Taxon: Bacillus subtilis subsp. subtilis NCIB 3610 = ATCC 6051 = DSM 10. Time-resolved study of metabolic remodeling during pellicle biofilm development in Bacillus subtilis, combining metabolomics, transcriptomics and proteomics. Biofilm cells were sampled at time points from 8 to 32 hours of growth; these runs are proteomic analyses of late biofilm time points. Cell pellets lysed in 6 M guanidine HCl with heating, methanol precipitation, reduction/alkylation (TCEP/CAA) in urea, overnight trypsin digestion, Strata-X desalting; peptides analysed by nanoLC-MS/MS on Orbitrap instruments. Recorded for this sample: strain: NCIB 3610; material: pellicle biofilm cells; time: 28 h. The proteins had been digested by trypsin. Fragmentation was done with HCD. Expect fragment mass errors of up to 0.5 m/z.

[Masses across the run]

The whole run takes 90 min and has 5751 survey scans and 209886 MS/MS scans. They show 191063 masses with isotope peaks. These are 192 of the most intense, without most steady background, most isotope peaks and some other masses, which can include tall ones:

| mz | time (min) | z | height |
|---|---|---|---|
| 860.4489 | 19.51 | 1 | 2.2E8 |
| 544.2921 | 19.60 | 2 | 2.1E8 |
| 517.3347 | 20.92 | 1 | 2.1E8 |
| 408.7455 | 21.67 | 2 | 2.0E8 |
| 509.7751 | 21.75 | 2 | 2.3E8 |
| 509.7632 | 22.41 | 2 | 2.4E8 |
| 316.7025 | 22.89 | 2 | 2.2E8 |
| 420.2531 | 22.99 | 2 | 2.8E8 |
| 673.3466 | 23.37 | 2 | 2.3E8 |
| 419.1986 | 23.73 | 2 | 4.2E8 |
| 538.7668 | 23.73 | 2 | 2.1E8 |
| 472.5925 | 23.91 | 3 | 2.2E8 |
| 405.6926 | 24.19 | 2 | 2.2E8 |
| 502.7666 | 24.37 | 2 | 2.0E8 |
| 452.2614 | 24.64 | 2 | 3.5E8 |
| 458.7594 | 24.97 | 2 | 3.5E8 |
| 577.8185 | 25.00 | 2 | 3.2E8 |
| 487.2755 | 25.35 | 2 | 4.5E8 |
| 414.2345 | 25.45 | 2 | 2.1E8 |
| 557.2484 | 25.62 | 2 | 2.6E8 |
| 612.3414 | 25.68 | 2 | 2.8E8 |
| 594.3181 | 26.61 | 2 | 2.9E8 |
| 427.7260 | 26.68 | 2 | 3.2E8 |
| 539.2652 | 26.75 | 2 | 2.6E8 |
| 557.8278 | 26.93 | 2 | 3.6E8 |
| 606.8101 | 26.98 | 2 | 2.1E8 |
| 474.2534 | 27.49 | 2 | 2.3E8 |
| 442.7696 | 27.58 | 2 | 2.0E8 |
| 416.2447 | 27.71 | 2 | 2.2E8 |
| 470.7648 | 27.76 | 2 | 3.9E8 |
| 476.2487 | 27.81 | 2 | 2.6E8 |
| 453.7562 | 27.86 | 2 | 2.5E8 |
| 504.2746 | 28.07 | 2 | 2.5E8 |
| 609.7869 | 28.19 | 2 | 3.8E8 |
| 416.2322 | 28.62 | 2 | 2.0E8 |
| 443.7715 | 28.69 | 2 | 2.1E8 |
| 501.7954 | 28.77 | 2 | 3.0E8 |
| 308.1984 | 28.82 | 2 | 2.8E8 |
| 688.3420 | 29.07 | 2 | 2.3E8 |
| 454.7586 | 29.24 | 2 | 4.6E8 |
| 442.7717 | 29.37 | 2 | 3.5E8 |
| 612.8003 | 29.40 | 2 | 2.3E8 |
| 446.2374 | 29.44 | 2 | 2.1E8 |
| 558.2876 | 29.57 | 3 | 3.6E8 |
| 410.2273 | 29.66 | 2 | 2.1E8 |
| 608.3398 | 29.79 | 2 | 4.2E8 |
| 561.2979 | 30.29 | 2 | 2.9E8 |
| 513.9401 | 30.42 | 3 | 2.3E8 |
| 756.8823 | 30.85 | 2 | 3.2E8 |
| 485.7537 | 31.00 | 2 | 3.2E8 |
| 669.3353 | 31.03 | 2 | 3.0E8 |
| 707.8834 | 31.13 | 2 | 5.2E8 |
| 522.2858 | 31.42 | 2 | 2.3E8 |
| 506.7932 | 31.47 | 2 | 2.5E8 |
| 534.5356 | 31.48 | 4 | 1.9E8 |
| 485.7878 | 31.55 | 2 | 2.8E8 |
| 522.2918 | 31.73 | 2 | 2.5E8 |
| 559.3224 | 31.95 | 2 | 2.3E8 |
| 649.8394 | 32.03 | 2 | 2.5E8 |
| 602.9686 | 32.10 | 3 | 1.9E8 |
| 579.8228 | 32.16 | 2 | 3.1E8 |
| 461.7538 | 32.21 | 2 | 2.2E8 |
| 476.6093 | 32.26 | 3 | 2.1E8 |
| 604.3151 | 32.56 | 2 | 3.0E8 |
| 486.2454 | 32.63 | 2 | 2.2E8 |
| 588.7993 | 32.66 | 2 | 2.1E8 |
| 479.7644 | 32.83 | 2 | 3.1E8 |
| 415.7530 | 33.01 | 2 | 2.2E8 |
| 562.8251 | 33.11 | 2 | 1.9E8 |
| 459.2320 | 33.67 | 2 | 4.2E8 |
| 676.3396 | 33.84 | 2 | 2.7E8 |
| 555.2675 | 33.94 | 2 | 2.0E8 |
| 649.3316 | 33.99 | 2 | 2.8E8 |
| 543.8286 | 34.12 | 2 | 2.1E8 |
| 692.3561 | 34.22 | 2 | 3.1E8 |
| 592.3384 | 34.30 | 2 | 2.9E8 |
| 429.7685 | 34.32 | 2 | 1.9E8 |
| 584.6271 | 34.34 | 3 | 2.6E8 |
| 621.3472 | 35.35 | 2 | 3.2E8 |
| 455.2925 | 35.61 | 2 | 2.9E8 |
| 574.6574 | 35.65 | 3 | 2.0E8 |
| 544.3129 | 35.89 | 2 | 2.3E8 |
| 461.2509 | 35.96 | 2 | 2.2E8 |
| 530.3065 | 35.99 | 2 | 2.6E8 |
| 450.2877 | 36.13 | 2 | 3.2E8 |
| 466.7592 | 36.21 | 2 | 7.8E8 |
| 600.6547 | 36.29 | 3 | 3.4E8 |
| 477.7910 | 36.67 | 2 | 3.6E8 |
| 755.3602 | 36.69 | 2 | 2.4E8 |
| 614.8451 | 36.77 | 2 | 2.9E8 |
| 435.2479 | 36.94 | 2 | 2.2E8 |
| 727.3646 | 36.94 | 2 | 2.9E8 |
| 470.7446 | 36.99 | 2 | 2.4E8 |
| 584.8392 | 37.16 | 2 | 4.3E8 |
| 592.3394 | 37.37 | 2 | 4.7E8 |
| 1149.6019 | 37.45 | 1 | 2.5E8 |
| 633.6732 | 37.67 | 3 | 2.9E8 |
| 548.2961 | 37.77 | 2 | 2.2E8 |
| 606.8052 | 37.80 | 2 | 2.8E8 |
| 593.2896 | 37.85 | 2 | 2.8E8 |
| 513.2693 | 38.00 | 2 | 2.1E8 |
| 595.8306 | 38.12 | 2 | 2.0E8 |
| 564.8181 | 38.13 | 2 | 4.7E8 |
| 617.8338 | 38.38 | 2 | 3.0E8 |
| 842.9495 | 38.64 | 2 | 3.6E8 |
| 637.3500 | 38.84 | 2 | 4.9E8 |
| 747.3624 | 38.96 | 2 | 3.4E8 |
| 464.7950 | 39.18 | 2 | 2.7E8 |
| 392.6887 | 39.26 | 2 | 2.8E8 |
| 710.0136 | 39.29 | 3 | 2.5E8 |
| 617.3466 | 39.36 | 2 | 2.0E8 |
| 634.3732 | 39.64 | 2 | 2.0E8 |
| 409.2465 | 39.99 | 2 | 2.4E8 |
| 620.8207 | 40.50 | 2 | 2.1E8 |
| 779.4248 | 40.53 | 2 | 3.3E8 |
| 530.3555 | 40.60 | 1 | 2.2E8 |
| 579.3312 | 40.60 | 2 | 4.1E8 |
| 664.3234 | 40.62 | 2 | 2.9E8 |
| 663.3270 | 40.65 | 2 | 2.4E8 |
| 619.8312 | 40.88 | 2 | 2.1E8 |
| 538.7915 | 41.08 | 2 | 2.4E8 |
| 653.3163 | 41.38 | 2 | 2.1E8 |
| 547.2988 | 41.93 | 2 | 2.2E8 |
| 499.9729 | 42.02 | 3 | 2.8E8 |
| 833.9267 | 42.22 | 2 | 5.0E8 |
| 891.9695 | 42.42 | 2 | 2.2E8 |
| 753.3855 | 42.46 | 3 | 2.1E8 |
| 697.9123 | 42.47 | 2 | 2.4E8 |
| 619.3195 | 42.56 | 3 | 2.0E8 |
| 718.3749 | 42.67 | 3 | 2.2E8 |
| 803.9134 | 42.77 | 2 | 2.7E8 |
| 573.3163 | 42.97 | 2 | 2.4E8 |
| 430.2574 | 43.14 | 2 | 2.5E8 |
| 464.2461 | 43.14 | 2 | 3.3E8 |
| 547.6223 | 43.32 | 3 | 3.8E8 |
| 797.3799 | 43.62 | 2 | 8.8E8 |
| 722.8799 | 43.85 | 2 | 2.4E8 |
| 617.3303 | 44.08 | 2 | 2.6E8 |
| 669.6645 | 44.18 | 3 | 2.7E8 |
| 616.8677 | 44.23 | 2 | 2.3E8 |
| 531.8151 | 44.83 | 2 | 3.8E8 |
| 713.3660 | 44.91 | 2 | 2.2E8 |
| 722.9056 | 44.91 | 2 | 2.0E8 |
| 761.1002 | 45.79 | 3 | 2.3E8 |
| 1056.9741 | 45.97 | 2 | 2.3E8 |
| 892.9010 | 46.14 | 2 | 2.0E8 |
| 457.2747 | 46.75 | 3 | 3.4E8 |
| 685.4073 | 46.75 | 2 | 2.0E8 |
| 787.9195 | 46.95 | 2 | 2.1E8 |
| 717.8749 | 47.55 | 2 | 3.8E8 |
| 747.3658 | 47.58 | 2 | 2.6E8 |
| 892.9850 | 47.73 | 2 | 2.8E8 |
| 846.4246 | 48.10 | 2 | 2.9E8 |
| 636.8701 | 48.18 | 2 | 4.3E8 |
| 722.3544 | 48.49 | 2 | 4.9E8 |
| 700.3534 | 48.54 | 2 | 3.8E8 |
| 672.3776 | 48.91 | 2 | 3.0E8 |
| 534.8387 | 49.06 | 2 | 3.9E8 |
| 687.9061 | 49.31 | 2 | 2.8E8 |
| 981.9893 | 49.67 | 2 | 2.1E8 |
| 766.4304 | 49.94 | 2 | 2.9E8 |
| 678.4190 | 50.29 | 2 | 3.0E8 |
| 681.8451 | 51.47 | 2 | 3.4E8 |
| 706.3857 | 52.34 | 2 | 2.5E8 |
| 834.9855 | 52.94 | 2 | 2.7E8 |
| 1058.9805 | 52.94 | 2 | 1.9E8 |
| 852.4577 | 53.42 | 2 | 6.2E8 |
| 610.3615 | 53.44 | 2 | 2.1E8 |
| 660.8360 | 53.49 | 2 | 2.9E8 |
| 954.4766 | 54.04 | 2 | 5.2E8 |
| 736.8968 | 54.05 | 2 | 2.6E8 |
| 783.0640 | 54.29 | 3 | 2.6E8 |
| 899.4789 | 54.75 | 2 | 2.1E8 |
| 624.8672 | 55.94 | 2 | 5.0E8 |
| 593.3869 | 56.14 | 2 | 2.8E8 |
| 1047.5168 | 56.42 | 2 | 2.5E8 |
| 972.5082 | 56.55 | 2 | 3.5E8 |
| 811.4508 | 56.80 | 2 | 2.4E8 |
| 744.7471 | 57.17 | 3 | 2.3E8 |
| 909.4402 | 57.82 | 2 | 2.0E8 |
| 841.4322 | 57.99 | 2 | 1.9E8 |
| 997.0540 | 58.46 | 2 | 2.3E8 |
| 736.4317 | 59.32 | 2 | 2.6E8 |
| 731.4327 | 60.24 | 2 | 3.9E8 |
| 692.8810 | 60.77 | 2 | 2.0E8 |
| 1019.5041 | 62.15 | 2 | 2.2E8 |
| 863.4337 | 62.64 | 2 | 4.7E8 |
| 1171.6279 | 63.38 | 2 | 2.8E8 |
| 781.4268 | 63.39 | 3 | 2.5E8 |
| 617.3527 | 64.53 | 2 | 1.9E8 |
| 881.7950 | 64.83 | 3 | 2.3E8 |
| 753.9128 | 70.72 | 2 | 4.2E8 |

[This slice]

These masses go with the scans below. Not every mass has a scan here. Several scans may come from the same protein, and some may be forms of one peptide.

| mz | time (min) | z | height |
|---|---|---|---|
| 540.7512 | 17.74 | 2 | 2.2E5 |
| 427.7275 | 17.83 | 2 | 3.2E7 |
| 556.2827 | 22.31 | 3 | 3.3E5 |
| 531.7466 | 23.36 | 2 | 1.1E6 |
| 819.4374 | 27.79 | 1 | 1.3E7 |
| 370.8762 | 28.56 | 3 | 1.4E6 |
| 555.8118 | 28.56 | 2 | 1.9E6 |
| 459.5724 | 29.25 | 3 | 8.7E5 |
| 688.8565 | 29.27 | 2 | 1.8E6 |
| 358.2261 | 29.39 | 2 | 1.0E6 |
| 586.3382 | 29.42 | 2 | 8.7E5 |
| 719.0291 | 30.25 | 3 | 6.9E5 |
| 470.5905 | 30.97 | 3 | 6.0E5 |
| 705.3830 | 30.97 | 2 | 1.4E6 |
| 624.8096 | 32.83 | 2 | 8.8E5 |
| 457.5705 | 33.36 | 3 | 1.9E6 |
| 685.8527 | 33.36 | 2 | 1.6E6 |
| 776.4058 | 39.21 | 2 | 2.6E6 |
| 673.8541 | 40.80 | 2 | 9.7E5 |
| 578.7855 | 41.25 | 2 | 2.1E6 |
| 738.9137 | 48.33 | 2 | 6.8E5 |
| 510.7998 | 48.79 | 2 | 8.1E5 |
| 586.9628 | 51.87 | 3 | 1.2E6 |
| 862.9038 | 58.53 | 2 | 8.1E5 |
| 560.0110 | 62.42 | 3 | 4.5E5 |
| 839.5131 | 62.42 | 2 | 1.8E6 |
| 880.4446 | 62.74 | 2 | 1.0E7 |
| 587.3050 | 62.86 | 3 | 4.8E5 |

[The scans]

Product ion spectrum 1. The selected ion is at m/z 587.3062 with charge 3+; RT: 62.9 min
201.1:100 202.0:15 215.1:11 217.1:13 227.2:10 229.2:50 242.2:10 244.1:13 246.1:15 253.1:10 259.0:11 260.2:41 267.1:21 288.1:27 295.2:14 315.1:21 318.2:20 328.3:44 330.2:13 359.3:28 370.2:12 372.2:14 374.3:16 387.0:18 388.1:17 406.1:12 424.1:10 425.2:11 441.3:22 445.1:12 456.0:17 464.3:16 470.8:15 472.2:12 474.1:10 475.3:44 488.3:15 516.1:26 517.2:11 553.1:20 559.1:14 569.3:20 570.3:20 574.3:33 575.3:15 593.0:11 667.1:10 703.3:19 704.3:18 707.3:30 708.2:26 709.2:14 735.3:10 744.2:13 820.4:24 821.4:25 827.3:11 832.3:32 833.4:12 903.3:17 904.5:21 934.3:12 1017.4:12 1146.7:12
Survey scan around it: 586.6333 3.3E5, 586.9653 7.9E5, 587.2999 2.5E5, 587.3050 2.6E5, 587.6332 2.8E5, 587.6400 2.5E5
Proposed peptide: DITDAVELAEEVTNLK, very high
From: Putative sigma L-dependent transcriptional regulator YqiR (yqiR, P54529)
Peak identities:
  260.2 y2
  374.3 y3
  475.3 y4
  574.3 y5
  703.3 y6
  832.3 y7
  229.2 b2
  330.2 b3
  445.1 b4
  516.1 b5
  744.2 b7
  242.2 y2-H2O
  201.1 a2
  517.2 b5 isotope
  575.3 y5 isotope
  833.4 y7 isotope

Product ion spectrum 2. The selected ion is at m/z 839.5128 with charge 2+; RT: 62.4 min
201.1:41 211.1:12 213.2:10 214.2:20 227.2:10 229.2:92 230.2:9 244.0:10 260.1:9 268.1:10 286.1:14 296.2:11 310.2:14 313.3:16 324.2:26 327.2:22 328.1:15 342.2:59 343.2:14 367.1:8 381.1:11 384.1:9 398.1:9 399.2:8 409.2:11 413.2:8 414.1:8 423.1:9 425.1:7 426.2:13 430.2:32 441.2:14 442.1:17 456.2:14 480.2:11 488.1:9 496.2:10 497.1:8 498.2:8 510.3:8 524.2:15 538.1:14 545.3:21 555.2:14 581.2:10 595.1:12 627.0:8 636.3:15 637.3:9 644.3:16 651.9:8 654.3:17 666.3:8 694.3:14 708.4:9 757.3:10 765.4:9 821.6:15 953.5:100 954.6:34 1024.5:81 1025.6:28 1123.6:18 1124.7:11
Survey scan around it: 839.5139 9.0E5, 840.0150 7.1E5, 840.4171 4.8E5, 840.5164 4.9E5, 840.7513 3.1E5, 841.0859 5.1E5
Proposed peptide: EVIVNVAPVIVDGILK, very high
From: Putative sigma L-dependent transcriptional regulator YqiR (yqiR, P54529)
Peak identities:
  260.1 y2
  430.2 y4
  545.3 y5
  644.3 y6
  757.3 y7
  953.5 y9
  1024.5 y10
  1123.6 y11
  229.2 b2
  342.2 b3
  441.2 b4
  555.2 b5
  654.3 b6
  211.1 b2-H2O
  324.2 b3-H2O
  423.1 b4-H2O
  636.3 b6-H2O
  708.4 b7-NH3
  201.1 a2
  413.2 a4 or y4-NH3
  954.6 y9 isotope
  1025.6 y10 isotope
  1124.7 y11 isotope

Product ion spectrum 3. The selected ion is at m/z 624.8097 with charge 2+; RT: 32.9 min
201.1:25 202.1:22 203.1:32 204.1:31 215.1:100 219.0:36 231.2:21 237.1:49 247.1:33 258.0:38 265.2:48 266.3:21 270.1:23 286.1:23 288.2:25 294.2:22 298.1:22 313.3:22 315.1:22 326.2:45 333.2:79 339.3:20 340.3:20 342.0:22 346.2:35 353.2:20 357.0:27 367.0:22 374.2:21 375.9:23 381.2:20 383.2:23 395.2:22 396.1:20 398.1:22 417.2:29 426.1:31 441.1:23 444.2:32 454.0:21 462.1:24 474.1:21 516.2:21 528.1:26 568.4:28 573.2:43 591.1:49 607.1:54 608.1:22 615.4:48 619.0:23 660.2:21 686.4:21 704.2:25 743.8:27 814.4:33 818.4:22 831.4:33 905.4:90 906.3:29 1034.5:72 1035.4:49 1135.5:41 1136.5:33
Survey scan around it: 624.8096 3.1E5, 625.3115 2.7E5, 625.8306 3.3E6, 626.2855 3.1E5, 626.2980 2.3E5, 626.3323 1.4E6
Proposed peptide: LTESNIEEWK, very high
From: HTH-type transcriptional regulator SlrR (slrR, P71049)
Peak identities:
  333.2 y2
  462.1 y3
  591.1 y4
  704.2 y5
  818.4 y6
  905.4 y7
  1034.5 y8
  1135.5 y9
  568.4 y9++
  215.1 b2
  315.1 y2-H2O
  326.2 b3-H2O
  528.1 b5-NH3
  906.3 y7 isotope
  1035.4 y8 isotope
  1136.5 y9 isotope

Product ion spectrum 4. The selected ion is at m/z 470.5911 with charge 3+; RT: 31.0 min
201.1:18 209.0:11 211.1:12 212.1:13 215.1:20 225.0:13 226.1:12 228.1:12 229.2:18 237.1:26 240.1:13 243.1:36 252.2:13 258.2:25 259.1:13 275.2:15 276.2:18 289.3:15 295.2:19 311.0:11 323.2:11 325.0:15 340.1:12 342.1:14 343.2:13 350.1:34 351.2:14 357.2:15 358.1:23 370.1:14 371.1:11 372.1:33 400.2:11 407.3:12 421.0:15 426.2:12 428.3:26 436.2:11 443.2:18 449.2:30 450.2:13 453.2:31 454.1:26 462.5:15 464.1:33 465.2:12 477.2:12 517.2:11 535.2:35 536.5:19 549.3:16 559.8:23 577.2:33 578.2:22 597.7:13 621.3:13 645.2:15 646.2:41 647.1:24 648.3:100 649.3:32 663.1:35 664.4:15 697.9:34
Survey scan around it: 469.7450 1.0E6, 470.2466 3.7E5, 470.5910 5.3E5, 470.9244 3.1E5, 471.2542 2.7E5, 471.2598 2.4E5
Proposed peptide: VHLVQAVQAGMEK, very high
From: HTH-type transcriptional regulator SlrR (slrR, P71049)
Peak identities:
  464.1 y4
  535.2 y5
  663.1 y6
  237.1 b2
  350.1 b3
  449.2 b4
  225.0 b4++
  577.2 b5
  289.3 b5++
  648.3 b6
  517.2 y5-H2O
  209.0 a2
  465.2 y4 isotope
  649.3 b6 isotope

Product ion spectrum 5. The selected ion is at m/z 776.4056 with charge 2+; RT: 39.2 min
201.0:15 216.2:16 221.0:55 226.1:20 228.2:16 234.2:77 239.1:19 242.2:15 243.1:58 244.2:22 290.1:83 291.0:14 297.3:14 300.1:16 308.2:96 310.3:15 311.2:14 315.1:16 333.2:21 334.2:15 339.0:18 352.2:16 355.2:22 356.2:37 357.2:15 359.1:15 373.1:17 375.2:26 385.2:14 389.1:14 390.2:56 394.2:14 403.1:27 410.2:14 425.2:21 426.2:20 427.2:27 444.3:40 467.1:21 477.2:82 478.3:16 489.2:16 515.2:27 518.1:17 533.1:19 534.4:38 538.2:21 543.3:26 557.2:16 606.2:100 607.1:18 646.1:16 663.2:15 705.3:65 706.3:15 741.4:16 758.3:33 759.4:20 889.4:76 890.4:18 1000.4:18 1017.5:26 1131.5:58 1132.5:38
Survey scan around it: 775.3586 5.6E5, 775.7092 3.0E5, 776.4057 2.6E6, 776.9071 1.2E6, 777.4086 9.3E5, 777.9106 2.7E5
Proposed peptide: GYSINQLAVESGVSK, very high
From: HTH-type transcriptional regulator SlrR (slrR, P71049)
Peak identities:
  234.2 y2
  333.2 y3
  390.2 y4
  477.2 y5
  606.2 y6
  705.3 y7
  889.4 y9
  1017.5 y10
  1131.5 y11
  221.0 b2
  308.2 b3
  663.2 b6
  373.1 y4-NH3
  290.1 b3-H2O
  403.1 b4-H2O
  518.1 b5-NH3
  758.3 b7-H2O
  478.3 y5 isotope
  607.1 y6 isotope
  706.3 y7 isotope
  890.4 y9 isotope
  1132.5 y11 isotope

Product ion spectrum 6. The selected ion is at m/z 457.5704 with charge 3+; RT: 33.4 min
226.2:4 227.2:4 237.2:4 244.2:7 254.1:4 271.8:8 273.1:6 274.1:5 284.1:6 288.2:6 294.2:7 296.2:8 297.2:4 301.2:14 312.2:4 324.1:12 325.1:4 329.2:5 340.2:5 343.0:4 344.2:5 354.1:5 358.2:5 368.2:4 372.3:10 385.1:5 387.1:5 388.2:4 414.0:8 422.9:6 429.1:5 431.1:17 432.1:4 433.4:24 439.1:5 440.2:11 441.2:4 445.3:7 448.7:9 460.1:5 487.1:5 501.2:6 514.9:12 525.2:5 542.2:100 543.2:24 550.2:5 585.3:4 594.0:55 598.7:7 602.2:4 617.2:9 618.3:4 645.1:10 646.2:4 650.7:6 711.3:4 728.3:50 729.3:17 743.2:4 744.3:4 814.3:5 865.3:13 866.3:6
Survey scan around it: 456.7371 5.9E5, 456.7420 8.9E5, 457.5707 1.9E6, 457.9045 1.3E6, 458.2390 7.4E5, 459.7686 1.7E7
Proposed peptide: ALSAYHWPGNVR, very high
From: Putative sigma L-dependent transcriptional regulator YqiR (yqiR, P54529)
Peak identities:
  542.2 y5
  271.8 y5++
  728.3 y6
  865.3 y7
  433.4 y7++
  514.9 y8++
  550.2 y9++
  594.0 y10++
  343.0 b4
  598.7 b11++
  525.2 y5-NH3
  254.1 b3-H2O
  543.2 y5 isotope
  729.3 y6 isotope
  866.3 y7 isotope

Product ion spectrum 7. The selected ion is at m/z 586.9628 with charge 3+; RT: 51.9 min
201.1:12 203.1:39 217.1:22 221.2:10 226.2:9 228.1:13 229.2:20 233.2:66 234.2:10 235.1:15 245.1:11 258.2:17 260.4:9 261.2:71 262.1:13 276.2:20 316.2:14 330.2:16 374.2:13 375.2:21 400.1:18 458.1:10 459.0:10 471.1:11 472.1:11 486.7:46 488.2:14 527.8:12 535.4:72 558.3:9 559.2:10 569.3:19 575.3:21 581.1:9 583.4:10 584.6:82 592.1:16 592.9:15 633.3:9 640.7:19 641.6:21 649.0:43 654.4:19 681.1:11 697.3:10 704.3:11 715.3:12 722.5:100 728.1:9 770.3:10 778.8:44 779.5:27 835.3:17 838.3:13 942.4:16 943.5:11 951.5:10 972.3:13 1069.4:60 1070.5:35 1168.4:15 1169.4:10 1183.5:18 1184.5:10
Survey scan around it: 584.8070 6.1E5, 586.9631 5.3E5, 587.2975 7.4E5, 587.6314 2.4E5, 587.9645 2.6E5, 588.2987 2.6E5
Proposed peptide: AMIFLNPHMEWIEK, very high
From: Putative sigma L-dependent transcriptional regulator YqiR (yqiR, P54529)
Peak identities:
  276.2 y2
  575.3 y4
  704.3 y5
  835.3 y6
  972.3 y7
  486.7 y7++
  1069.4 y8
  535.4 y8++
  1183.5 y9
  649.0 y10++
  722.5 y11++
  778.8 y12++
  203.1 b2
  316.2 b3
  558.3 b5-H2O or y4-NH3
  581.1 precursor-H2O+++
  1070.5 y8 isotope

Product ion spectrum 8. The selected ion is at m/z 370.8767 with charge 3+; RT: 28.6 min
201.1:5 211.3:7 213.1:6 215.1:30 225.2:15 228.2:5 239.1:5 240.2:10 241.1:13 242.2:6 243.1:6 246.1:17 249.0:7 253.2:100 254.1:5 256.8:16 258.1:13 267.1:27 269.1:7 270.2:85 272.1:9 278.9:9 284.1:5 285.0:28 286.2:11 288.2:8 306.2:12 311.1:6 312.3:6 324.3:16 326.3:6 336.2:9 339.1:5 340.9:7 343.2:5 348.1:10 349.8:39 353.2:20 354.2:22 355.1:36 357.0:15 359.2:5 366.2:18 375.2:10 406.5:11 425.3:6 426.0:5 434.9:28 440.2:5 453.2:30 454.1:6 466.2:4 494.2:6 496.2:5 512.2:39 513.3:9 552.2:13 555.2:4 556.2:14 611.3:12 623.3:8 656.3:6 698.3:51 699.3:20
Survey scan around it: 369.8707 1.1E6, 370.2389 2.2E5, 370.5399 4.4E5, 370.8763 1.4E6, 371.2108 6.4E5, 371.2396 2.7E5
Proposed peptide: EIGLSVHEVK, very high
From: HTH-type transcriptional regulator SlrR (slrR, P71049)
Peak identities:
  246.1 y2
  375.2 y3
  512.2 y4
  256.8 y4++
  611.3 y5
  306.2 y5++
  698.3 y6
  349.8 y6++
  406.5 y7++
  434.9 y8++
  494.2 y4-H2O
  215.1 a2
  272.1 a3
  513.3 y4 isotope
  699.3 y6 isotope

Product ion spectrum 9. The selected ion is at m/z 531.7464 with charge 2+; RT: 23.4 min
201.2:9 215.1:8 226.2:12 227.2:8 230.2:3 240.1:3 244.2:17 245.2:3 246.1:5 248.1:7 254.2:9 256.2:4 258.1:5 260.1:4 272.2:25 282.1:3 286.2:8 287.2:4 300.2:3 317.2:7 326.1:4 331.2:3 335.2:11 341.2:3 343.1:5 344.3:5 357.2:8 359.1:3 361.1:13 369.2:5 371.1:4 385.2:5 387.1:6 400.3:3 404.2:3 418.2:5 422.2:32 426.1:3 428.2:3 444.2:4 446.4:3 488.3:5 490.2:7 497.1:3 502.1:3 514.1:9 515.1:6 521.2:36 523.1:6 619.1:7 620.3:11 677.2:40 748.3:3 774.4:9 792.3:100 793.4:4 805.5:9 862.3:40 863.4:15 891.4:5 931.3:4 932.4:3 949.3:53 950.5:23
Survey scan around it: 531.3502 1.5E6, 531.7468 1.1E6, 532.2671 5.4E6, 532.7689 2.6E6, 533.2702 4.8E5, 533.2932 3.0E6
Proposed peptide: ISGGEEEWR, very high
From: HTH-type transcriptional regulator SlrR (slrR, P71049)
Peak identities:
  361.1 y2
  490.2 y3
  619.1 y4
  748.3 y5
  805.5 y6
  862.3 y7
  949.3 y8
  201.2 b2
  258.1 b3
  444.2 b5
  343.1 y2-H2O
  931.3 y8-H2O
  240.1 b3-H2O
  426.1 b5-H2O
  230.2 a3
  863.4 y7 isotope
  950.5 y8 isotope

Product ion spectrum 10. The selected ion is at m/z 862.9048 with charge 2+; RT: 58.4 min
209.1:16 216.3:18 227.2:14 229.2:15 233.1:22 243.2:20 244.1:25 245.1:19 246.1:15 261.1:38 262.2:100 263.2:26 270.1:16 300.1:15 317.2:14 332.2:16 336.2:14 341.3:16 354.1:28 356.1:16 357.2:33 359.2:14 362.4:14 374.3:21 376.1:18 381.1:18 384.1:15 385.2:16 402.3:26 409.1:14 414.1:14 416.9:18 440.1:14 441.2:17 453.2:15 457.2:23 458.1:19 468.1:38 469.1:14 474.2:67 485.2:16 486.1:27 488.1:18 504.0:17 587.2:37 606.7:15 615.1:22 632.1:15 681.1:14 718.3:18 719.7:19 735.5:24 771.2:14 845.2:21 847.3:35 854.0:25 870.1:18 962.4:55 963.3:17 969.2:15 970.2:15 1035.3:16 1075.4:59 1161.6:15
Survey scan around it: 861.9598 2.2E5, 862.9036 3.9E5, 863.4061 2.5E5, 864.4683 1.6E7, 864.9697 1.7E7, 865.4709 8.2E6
Proposed peptide: QSWTFLDEMLPDSR, very high
From: Putative 2-succinyl-6-hydroxy-2,4-cyclohexadiene-1-carboxylate synthase (menH, P23974)
Peak identities:
  262.2 y2
  474.2 y4
  587.2 y5
  718.3 y6
  847.3 y7
  962.4 y8
  1075.4 y9
  402.3 b3
  244.1 y2-H2O
  359.2 y3-H2O
  457.2 y4-NH3
  384.1 b3-H2O
  385.2 b3-NH3
  485.2 b4-H2O
  486.1 b4-NH3
  632.1 b5-H2O
  735.5 a6
  854.0 precursor-H2O++
  963.3 y8 isotope

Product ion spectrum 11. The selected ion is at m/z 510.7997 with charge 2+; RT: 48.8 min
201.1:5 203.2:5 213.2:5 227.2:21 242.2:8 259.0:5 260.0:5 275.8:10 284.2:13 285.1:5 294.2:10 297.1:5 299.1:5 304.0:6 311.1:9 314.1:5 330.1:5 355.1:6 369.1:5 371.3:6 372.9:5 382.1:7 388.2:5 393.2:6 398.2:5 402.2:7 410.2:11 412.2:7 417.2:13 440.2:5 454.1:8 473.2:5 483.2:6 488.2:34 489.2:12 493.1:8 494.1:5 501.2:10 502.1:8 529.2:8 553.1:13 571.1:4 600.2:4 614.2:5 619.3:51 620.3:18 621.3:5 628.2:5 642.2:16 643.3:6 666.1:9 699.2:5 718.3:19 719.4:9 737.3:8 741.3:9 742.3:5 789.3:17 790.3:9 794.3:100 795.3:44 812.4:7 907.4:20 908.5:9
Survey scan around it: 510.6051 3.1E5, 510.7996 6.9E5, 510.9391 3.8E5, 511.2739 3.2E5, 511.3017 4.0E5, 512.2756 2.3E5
Proposed peptide: LLGALC(cam)VFK, very high
From: Putative sigma L-dependent transcriptional regulator YqiR (yqiR, P54529)
Peak identities:
  294.2 y2
  393.2 y3
  553.1 y4
  666.1 y5
  737.3 y6
  794.3 y7
  907.4 y8
  227.2 b2
  284.2 b3
  355.1 b4
  628.2 b6
  795.3 y7 isotope
  908.5 y8 isotope

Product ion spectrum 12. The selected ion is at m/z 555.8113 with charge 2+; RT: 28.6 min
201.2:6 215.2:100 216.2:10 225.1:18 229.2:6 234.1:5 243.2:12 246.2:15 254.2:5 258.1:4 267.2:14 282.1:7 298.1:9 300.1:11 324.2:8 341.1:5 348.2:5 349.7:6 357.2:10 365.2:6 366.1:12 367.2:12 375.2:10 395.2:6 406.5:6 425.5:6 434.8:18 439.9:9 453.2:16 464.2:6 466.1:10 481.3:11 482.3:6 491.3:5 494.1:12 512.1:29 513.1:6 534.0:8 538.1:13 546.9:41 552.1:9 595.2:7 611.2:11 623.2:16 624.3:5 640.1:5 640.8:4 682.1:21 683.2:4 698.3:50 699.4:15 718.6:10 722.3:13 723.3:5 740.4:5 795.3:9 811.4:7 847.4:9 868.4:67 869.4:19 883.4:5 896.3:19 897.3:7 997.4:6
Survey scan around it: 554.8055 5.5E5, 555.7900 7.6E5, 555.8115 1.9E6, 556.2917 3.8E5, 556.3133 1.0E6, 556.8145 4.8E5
Same neutral mass as scan 8, in a different charge state and at about the same time. Shared peaks include scan 8's y2, y3, y4, y5, y6, y6++ and y8++.
Proposed peptide: EIGLSVHEVK, very high
From: HTH-type transcriptional regulator SlrR (slrR, P71049)
Peak identities:
  246.2 y2
  375.2 y3
  512.1 y4
  611.2 y5
  698.3 y6
  349.7 y6++
  811.4 y7
  868.4 y8
  434.8 y8++
  491.3 y9++
  243.2 b2
  300.1 b3
  229.2 y2-NH3
  494.1 y4-H2O
  225.1 b2-H2O
  282.1 b3-H2O
  395.2 b4-H2O
  847.4 b8-H2O
  215.2 a2
  546.9 precursor-H2O++
  513.1 y4 isotope
  699.4 y6 isotope
  869.4 y8 isotope

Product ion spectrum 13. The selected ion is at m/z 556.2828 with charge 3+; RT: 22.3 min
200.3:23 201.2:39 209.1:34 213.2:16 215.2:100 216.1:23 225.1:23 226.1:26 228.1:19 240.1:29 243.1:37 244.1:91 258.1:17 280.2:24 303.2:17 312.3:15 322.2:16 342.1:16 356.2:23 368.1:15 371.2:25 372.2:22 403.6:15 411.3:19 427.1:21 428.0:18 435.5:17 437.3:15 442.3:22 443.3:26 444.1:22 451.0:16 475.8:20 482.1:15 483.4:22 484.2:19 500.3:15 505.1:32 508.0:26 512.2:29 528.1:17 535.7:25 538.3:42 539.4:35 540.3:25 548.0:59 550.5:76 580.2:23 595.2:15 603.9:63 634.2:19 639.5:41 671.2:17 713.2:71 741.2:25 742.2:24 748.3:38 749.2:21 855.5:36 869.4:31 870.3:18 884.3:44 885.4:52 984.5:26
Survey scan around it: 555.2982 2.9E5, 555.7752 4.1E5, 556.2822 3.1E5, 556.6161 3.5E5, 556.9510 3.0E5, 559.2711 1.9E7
Proposed peptide: ELFAHAIHNESDRK, very high
From: Putative sigma L-dependent transcriptional regulator YqiR (yqiR, P54529)
Peak identities:
  303.2 y2
  505.1 y4
  634.2 y5
  748.3 y6
  885.4 y7
  535.7 y9++
  603.9 y10++
  639.5 y11++
  713.2 y12++
  475.8 y12+++
  243.1 b2
  225.1 b2-H2O
  580.2 b5-H2O
  215.2 a2
  443.3 y7++ or b4-H2O
  550.5 precursor-H2O+++
  749.2 y6 isotope

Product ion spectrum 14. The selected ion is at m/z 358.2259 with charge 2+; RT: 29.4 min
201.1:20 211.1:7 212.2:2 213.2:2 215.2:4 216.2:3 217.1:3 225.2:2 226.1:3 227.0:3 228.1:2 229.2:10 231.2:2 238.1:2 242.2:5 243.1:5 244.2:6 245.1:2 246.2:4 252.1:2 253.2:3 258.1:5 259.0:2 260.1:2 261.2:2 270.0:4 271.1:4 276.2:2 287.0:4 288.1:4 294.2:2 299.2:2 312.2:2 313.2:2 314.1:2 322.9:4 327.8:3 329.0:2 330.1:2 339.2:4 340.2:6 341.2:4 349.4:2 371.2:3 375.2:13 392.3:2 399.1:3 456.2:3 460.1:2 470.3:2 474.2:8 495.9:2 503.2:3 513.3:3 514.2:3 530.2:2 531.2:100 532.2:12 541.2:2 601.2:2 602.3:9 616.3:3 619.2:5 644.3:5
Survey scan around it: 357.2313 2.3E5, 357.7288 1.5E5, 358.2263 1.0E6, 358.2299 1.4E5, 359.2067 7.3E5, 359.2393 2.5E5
Proposed peptide: ALGVSIR, very high
From: Putative sigma L-dependent transcriptional regulator YqiR (yqiR, P54529)
Peak identities:
  288.1 y2
  375.2 y3
  474.2 y4
  531.2 y5
  644.3 y6
  242.2 b3
  271.1 y2-NH3
  456.2 y4-H2O
  514.2 y5-NH3
  532.2 y5 isotope

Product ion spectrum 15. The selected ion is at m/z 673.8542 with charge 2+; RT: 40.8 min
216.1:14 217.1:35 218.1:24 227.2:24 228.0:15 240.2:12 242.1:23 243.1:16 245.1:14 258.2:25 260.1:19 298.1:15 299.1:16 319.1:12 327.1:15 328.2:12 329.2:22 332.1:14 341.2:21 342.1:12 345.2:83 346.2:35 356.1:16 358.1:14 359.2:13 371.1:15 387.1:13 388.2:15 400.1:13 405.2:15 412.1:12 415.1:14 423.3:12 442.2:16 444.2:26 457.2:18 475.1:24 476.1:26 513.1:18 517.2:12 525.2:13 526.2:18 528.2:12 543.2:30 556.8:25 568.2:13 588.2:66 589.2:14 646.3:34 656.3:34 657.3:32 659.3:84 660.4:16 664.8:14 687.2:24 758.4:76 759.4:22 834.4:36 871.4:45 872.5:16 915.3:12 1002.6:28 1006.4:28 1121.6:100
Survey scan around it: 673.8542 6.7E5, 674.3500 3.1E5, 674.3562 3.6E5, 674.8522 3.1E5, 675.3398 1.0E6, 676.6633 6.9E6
Proposed peptide: SEQMLVALEQAK, very high
From: Putative sigma L-dependent transcriptional regulator YqiR (yqiR, P54529)
Peak identities:
  475.1 y4
  588.2 y5
  659.3 y6
  758.4 y7
  871.4 y8
  1002.6 y9
  217.1 b2
  345.2 b3
  476.1 b4
  329.2 y3-NH3
  457.2 y4-H2O
  327.1 b3-H2O
  664.8 precursor-H2O++
  660.4 y6 isotope

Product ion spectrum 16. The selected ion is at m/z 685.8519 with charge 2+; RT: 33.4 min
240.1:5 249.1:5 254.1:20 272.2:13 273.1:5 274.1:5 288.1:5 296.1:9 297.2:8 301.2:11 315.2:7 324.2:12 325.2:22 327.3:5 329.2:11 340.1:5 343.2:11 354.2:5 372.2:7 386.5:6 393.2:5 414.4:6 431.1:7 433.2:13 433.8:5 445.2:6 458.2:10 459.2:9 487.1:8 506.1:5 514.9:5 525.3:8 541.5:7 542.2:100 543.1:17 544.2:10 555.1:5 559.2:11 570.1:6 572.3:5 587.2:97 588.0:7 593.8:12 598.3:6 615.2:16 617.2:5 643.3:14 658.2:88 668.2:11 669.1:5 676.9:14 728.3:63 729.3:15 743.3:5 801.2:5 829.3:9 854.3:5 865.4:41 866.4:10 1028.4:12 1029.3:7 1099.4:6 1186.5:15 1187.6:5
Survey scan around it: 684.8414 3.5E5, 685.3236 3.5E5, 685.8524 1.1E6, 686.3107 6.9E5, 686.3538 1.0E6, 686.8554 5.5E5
Same neutral mass as scan 6, in a different charge state and at about the same time. The peaks in common include that scan's b4, y5, y6, y7, y7++, y8++ and y10++.
Proposed peptide: ALSAYHWPGNVR, very high
From: Putative sigma L-dependent transcriptional regulator YqiR (yqiR, P54529)
Peak identities:
  274.1 y2
  445.2 y4
  542.2 y5
  728.3 y6
  865.4 y7
  433.2 y7++
  1028.4 y8
  514.9 y8++
  1099.4 y9
  1186.5 y10
  593.8 y10++
  272.2 b3
  343.2 b4
  506.1 b5
  643.3 b6
  829.3 b7
  525.3 y5-NH3
  254.1 b3-H2O
  325.2 b4-H2O
  315.2 a4
  676.9 precursor-H2O++
  543.1 y5 isotope
  729.3 y6 isotope
  866.4 y7 isotope
  1029.3 y8 isotope
  1187.6 y10 isotope

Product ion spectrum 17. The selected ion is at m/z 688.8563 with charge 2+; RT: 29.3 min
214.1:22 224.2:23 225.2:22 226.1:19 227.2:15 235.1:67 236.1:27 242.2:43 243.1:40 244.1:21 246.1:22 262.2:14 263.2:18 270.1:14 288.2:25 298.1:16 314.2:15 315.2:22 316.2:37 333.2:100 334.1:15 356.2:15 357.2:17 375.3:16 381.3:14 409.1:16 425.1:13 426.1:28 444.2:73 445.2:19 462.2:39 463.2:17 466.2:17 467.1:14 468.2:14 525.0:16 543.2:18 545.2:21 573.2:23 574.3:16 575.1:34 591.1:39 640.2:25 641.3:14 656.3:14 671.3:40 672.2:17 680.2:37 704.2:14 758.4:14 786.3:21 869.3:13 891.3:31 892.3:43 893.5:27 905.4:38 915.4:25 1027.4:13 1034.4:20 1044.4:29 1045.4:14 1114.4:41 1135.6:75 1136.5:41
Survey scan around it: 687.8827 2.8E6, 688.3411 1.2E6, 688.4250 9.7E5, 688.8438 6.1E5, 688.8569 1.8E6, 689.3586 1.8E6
Relative to scan 3, this peptide measures about 128.09 Da heavier. The peaks in common include that scan's y2, y3, y4, y7, y8 and y9.
Proposed peptide: KLTESNIEEWK, very high
From: HTH-type transcriptional regulator SlrR (slrR, P71049)
Peak identities:
  333.2 y2
  462.2 y3
  591.1 y4
  905.4 y7
  1034.4 y8
  1135.6 y9
  242.2 b2
  786.3 b7
  915.4 b8
  1044.4 b9
  573.2 y4-H2O
  224.2 b2-H2O
  656.3 b6-NH3
  1027.4 b9-NH3
  214.1 a2
  315.2 a3
  758.4 a7
  680.2 precursor-H2O++
  1045.4 b9 isotope
  1136.5 y9 isotope

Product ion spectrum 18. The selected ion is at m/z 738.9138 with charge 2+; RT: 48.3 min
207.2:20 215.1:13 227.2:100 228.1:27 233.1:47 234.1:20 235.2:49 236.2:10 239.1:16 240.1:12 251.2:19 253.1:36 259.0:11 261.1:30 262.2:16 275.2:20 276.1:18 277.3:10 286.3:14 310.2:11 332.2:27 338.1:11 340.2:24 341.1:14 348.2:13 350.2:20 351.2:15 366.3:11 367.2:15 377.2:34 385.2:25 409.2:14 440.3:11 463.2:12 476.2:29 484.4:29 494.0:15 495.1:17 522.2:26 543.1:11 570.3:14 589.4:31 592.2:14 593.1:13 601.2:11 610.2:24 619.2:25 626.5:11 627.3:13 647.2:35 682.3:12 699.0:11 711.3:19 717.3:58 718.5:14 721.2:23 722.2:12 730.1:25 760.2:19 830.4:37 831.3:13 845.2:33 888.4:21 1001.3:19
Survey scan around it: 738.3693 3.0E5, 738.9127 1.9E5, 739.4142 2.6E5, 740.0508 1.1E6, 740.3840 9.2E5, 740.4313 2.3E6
Proposed peptide: (pyro)-QLLGDHLQIVTTR, very high
From: Putative sigma L-dependent transcriptional regulator YqiR (yqiR, P54529)
Peak identities:
  276.1 y2
  377.2 y3
  476.2 y4
  589.4 y5
  717.3 y6
  830.4 y7
  484.4 y8++
  570.3 y10++
  338.1 b3
  647.2 b6
  888.4 b8
  259.0 y2-NH3
  310.2 a3
  367.2 a4
  730.1 precursor-H2O++
  831.3 y7 isotope

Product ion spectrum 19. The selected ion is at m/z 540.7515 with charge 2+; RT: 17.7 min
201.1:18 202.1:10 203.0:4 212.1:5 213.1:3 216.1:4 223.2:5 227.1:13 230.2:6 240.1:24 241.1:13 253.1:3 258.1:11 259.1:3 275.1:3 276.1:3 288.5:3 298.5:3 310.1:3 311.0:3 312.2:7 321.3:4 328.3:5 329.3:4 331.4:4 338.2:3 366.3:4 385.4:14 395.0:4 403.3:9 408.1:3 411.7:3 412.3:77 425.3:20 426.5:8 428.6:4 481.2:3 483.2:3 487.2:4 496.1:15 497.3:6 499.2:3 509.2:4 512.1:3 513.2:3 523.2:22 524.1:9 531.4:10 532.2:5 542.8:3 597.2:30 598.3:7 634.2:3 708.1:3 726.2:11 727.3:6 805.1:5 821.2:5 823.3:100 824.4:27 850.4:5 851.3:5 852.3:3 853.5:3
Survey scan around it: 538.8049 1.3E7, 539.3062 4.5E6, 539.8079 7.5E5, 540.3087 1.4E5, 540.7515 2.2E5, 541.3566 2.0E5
Proposed peptide: EQPETASYR, very high
From: HTH-type transcriptional regulator SlrR (slrR, P71049)
Peak identities:
  425.3 y3
  496.1 y4
  597.2 y5
  823.3 y7
  412.3 y7++
  258.1 b2
  408.1 y3-NH3
  403.3 y7-H2O++
  240.1 b2-H2O
  726.2 y6 or b7-NH3
  531.4 precursor-H2O++
  497.3 y4 isotope
  598.3 y5 isotope
  824.4 y7 isotope

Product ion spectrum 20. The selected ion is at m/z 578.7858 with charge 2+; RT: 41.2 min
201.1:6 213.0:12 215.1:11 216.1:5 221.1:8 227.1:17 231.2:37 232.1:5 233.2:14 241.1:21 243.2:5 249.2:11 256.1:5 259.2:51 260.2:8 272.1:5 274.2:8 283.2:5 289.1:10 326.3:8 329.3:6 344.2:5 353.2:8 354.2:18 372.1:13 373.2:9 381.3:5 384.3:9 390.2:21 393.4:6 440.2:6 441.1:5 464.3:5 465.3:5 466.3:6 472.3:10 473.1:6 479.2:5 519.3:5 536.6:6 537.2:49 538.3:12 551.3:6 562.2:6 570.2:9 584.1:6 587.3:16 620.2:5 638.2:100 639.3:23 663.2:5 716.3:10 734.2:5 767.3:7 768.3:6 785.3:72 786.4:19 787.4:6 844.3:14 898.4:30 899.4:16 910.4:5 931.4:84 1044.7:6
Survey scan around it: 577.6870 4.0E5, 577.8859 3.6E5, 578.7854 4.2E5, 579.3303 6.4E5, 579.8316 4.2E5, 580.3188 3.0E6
Proposed peptide: EELFTFTNR, very high
From: HTH-type transcriptional regulator SlrR (slrR, P71049)
Peak identities:
  289.1 y2
  390.2 y3
  537.2 y4
  638.2 y5
  785.3 y6
  898.4 y7
  259.2 b2
  372.1 b3
  272.1 y2-NH3
  384.3 y6-H2O++
  241.1 b2-H2O
  354.2 b3-H2O
  231.2 a2
  344.2 a3
  538.3 y4 isotope
  639.3 y5 isotope
  786.4 y6 isotope
  899.4 y7 isotope

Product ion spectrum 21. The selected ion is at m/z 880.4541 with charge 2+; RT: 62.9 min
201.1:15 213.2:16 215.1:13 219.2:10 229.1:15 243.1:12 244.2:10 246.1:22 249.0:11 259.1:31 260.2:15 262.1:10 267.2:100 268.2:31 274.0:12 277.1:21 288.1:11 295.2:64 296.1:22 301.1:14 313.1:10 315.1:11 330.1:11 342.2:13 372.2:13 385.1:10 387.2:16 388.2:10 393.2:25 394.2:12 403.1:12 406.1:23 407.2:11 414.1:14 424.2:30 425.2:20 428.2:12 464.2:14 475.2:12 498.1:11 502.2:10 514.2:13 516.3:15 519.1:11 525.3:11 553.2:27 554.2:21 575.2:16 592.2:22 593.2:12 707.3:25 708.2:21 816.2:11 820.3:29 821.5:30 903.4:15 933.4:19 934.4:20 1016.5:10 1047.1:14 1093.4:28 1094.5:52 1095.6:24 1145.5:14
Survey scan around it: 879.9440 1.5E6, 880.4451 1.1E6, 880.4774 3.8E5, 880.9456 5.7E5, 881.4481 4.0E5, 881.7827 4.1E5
The same neutral mass as scan 1, in a different charge state and at about the same time. Recurring here: that scan's b2, b3, b5 and y4.
Proposed peptide: DITDAVELAEEVTNLK, high
From: Putative sigma L-dependent transcriptional regulator YqiR (yqiR, P54529)
Peak identities:
  475.2 y4
  903.4 y8
  1016.5 y9
  1145.5 y10
  229.1 b2
  330.1 b3
  516.3 b5
  498.1 b5-H2O
  201.1 a2

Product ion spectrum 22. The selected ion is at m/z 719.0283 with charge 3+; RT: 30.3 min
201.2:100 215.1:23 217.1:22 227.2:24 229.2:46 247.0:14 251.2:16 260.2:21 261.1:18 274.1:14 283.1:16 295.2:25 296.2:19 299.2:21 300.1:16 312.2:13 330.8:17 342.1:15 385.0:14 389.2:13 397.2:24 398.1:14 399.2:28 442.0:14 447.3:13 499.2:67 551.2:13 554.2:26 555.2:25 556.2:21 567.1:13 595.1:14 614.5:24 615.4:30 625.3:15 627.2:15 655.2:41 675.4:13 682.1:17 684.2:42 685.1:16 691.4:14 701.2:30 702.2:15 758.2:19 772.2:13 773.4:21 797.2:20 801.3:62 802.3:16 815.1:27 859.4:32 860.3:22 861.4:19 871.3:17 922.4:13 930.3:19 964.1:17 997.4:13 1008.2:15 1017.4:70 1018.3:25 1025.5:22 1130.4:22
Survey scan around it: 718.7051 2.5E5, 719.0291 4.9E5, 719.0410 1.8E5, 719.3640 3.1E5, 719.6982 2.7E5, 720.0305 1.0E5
Proposed peptide: EVIGKPANTDISEGESMHLK, very high
From: Putative sigma L-dependent transcriptional regulator YqiR (yqiR, P54529)
Peak identities:
  260.2 y2
  397.2 y3
  615.4 y5
  801.3 y7
  930.3 y8
  1017.4 y9
  1130.4 y10
  815.1 y15++
  964.1 y18++
  229.2 b2
  342.1 b3
  399.2 b4
  1025.5 b10
  201.2 a2
  802.3 y7 isotope
  1018.3 y9 isotope

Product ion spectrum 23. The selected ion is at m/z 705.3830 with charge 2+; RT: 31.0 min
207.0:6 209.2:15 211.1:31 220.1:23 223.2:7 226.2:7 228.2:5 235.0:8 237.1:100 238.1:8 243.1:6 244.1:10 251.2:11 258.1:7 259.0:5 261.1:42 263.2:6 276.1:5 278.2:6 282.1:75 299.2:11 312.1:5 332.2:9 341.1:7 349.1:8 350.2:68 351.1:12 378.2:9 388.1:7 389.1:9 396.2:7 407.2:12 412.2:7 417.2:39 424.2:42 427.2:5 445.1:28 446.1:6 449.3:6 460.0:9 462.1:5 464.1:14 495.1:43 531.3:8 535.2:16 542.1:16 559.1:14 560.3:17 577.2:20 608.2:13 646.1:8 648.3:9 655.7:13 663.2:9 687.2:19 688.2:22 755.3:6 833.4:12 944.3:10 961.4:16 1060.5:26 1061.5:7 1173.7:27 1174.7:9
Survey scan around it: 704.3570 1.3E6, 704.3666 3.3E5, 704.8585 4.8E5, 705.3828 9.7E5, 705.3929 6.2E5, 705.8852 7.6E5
The same neutral mass as scan 4, in a different charge state and at about the same time. Shared peaks include that scan's b2, b3, b4, b5, b6, y4, y5 and y6.
Proposed peptide: VHLVQAVQAGMEK, very high
From: HTH-type transcriptional regulator SlrR (slrR, P71049)
Peak identities:
  276.1 y2
  407.2 y3
  464.1 y4
  535.2 y5
  663.2 y6
  833.4 y8
  417.2 y8++
  961.4 y9
  1060.5 y10
  1173.7 y11
  655.7 y12++
  237.1 b2
  350.2 b3
  449.3 b4
  577.2 b5
  648.3 b6
  258.1 y2-H2O
  389.1 y3-H2O
  944.3 y9-NH3
  560.3 b5-NH3
  209.2 a2
  332.2 b3-H2O or y6++
  351.1 b3 isotope
  1061.5 y10 isotope
  1174.7 y11 isotope

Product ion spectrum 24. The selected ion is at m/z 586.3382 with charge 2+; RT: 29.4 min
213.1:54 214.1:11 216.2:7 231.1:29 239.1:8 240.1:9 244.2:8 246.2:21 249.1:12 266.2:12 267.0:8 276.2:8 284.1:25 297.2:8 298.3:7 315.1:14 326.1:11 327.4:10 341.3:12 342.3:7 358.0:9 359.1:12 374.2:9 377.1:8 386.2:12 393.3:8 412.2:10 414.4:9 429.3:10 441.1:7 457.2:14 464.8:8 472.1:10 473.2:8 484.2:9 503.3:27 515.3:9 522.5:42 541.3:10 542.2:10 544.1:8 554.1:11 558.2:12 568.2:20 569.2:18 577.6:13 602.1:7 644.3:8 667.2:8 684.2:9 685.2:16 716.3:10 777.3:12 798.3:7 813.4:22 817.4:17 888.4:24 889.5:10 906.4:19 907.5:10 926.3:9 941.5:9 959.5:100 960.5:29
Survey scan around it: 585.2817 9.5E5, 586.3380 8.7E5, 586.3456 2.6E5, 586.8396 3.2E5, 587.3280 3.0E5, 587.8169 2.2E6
Proposed peptide: VIAATNVNIEK, very high
From: Putative sigma L-dependent transcriptional regulator YqiR (yqiR, P54529)
Peak identities:
  276.2 y2
  503.3 y4
  716.3 y6
  817.4 y7
  888.4 y8
  959.5 y9
  213.1 b2
  284.1 b3
  941.5 y9-H2O
  266.2 b3-H2O
  577.6 precursor-H2O++
  889.5 y8 isotope
  960.5 y9 isotope

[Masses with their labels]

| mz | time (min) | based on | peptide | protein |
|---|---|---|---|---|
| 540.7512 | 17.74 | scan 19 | EQPETASYR | slrR |
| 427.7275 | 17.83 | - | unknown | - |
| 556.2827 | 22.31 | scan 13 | ELFAHAIHNESDRK | yqiR |
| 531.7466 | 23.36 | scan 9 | ISGGEEEWR | slrR |
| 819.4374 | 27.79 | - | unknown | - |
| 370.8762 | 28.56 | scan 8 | EIGLSVHEVK | slrR |
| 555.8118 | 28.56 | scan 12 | EIGLSVHEVK | slrR |
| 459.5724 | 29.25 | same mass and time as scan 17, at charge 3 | KLTESNIEEWK | slrR |
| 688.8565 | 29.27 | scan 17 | KLTESNIEEWK | slrR |
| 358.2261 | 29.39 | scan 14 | ALGVSIR | yqiR |
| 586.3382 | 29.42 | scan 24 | VIAATNVNIEK | yqiR |
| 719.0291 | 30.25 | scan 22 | EVIGKPANTDISEGESMHLK | yqiR |
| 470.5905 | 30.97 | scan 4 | VHLVQAVQAGMEK | slrR |
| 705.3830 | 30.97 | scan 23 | VHLVQAVQAGMEK | slrR |
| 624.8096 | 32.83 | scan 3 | LTESNIEEWK | slrR |
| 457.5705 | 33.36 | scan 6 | ALSAYHWPGNVR | yqiR |
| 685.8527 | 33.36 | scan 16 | ALSAYHWPGNVR | yqiR |
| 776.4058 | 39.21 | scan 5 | GYSINQLAVESGVSK | slrR |
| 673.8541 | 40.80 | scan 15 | SEQMLVALEQAK | yqiR |
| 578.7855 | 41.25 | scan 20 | EELFTFTNR | slrR |
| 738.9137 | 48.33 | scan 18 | (pyro)-QLLGDHLQIVTTR | yqiR |
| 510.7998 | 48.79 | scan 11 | LLGALC(cam)VFK | yqiR |
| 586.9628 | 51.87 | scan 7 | AMIFLNPHMEWIEK | yqiR |
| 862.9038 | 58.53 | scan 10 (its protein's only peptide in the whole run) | QSWTFLDEMLPDSR | menH (rests on one peptide) |
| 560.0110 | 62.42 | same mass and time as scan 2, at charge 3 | EVIVNVAPVIVDGILK | yqiR |
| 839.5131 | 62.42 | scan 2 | EVIVNVAPVIVDGILK | yqiR |
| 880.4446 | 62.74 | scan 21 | DITDAVELAEEVTNLK | yqiR |
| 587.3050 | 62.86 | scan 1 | DITDAVELAEEVTNLK | yqiR |

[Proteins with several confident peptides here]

- Scans 1, 2, 6, 7, 11, 13, 14, 15, 16, 18, 21, 22 and 24: 11 peptides of Putative sigma L-dependent transcriptional regulator YqiR (yqiR, P54529). These scans cover residues 186-198, 208-232, 275-294, 315-330, 372-383, 403-416, 505-515, 576-587, 596-609 and 669-675 of its 692 residues.
- Scans 3, 4, 5, 8, 9, 12, 17, 19, 20 and 23: 8 peptides of HTH-type transcriptional regulator SlrR (slrR, P71049). These scans cover residues 14-28, 72-102, 106-114, 117-127 and 135-144 of its 152 residues.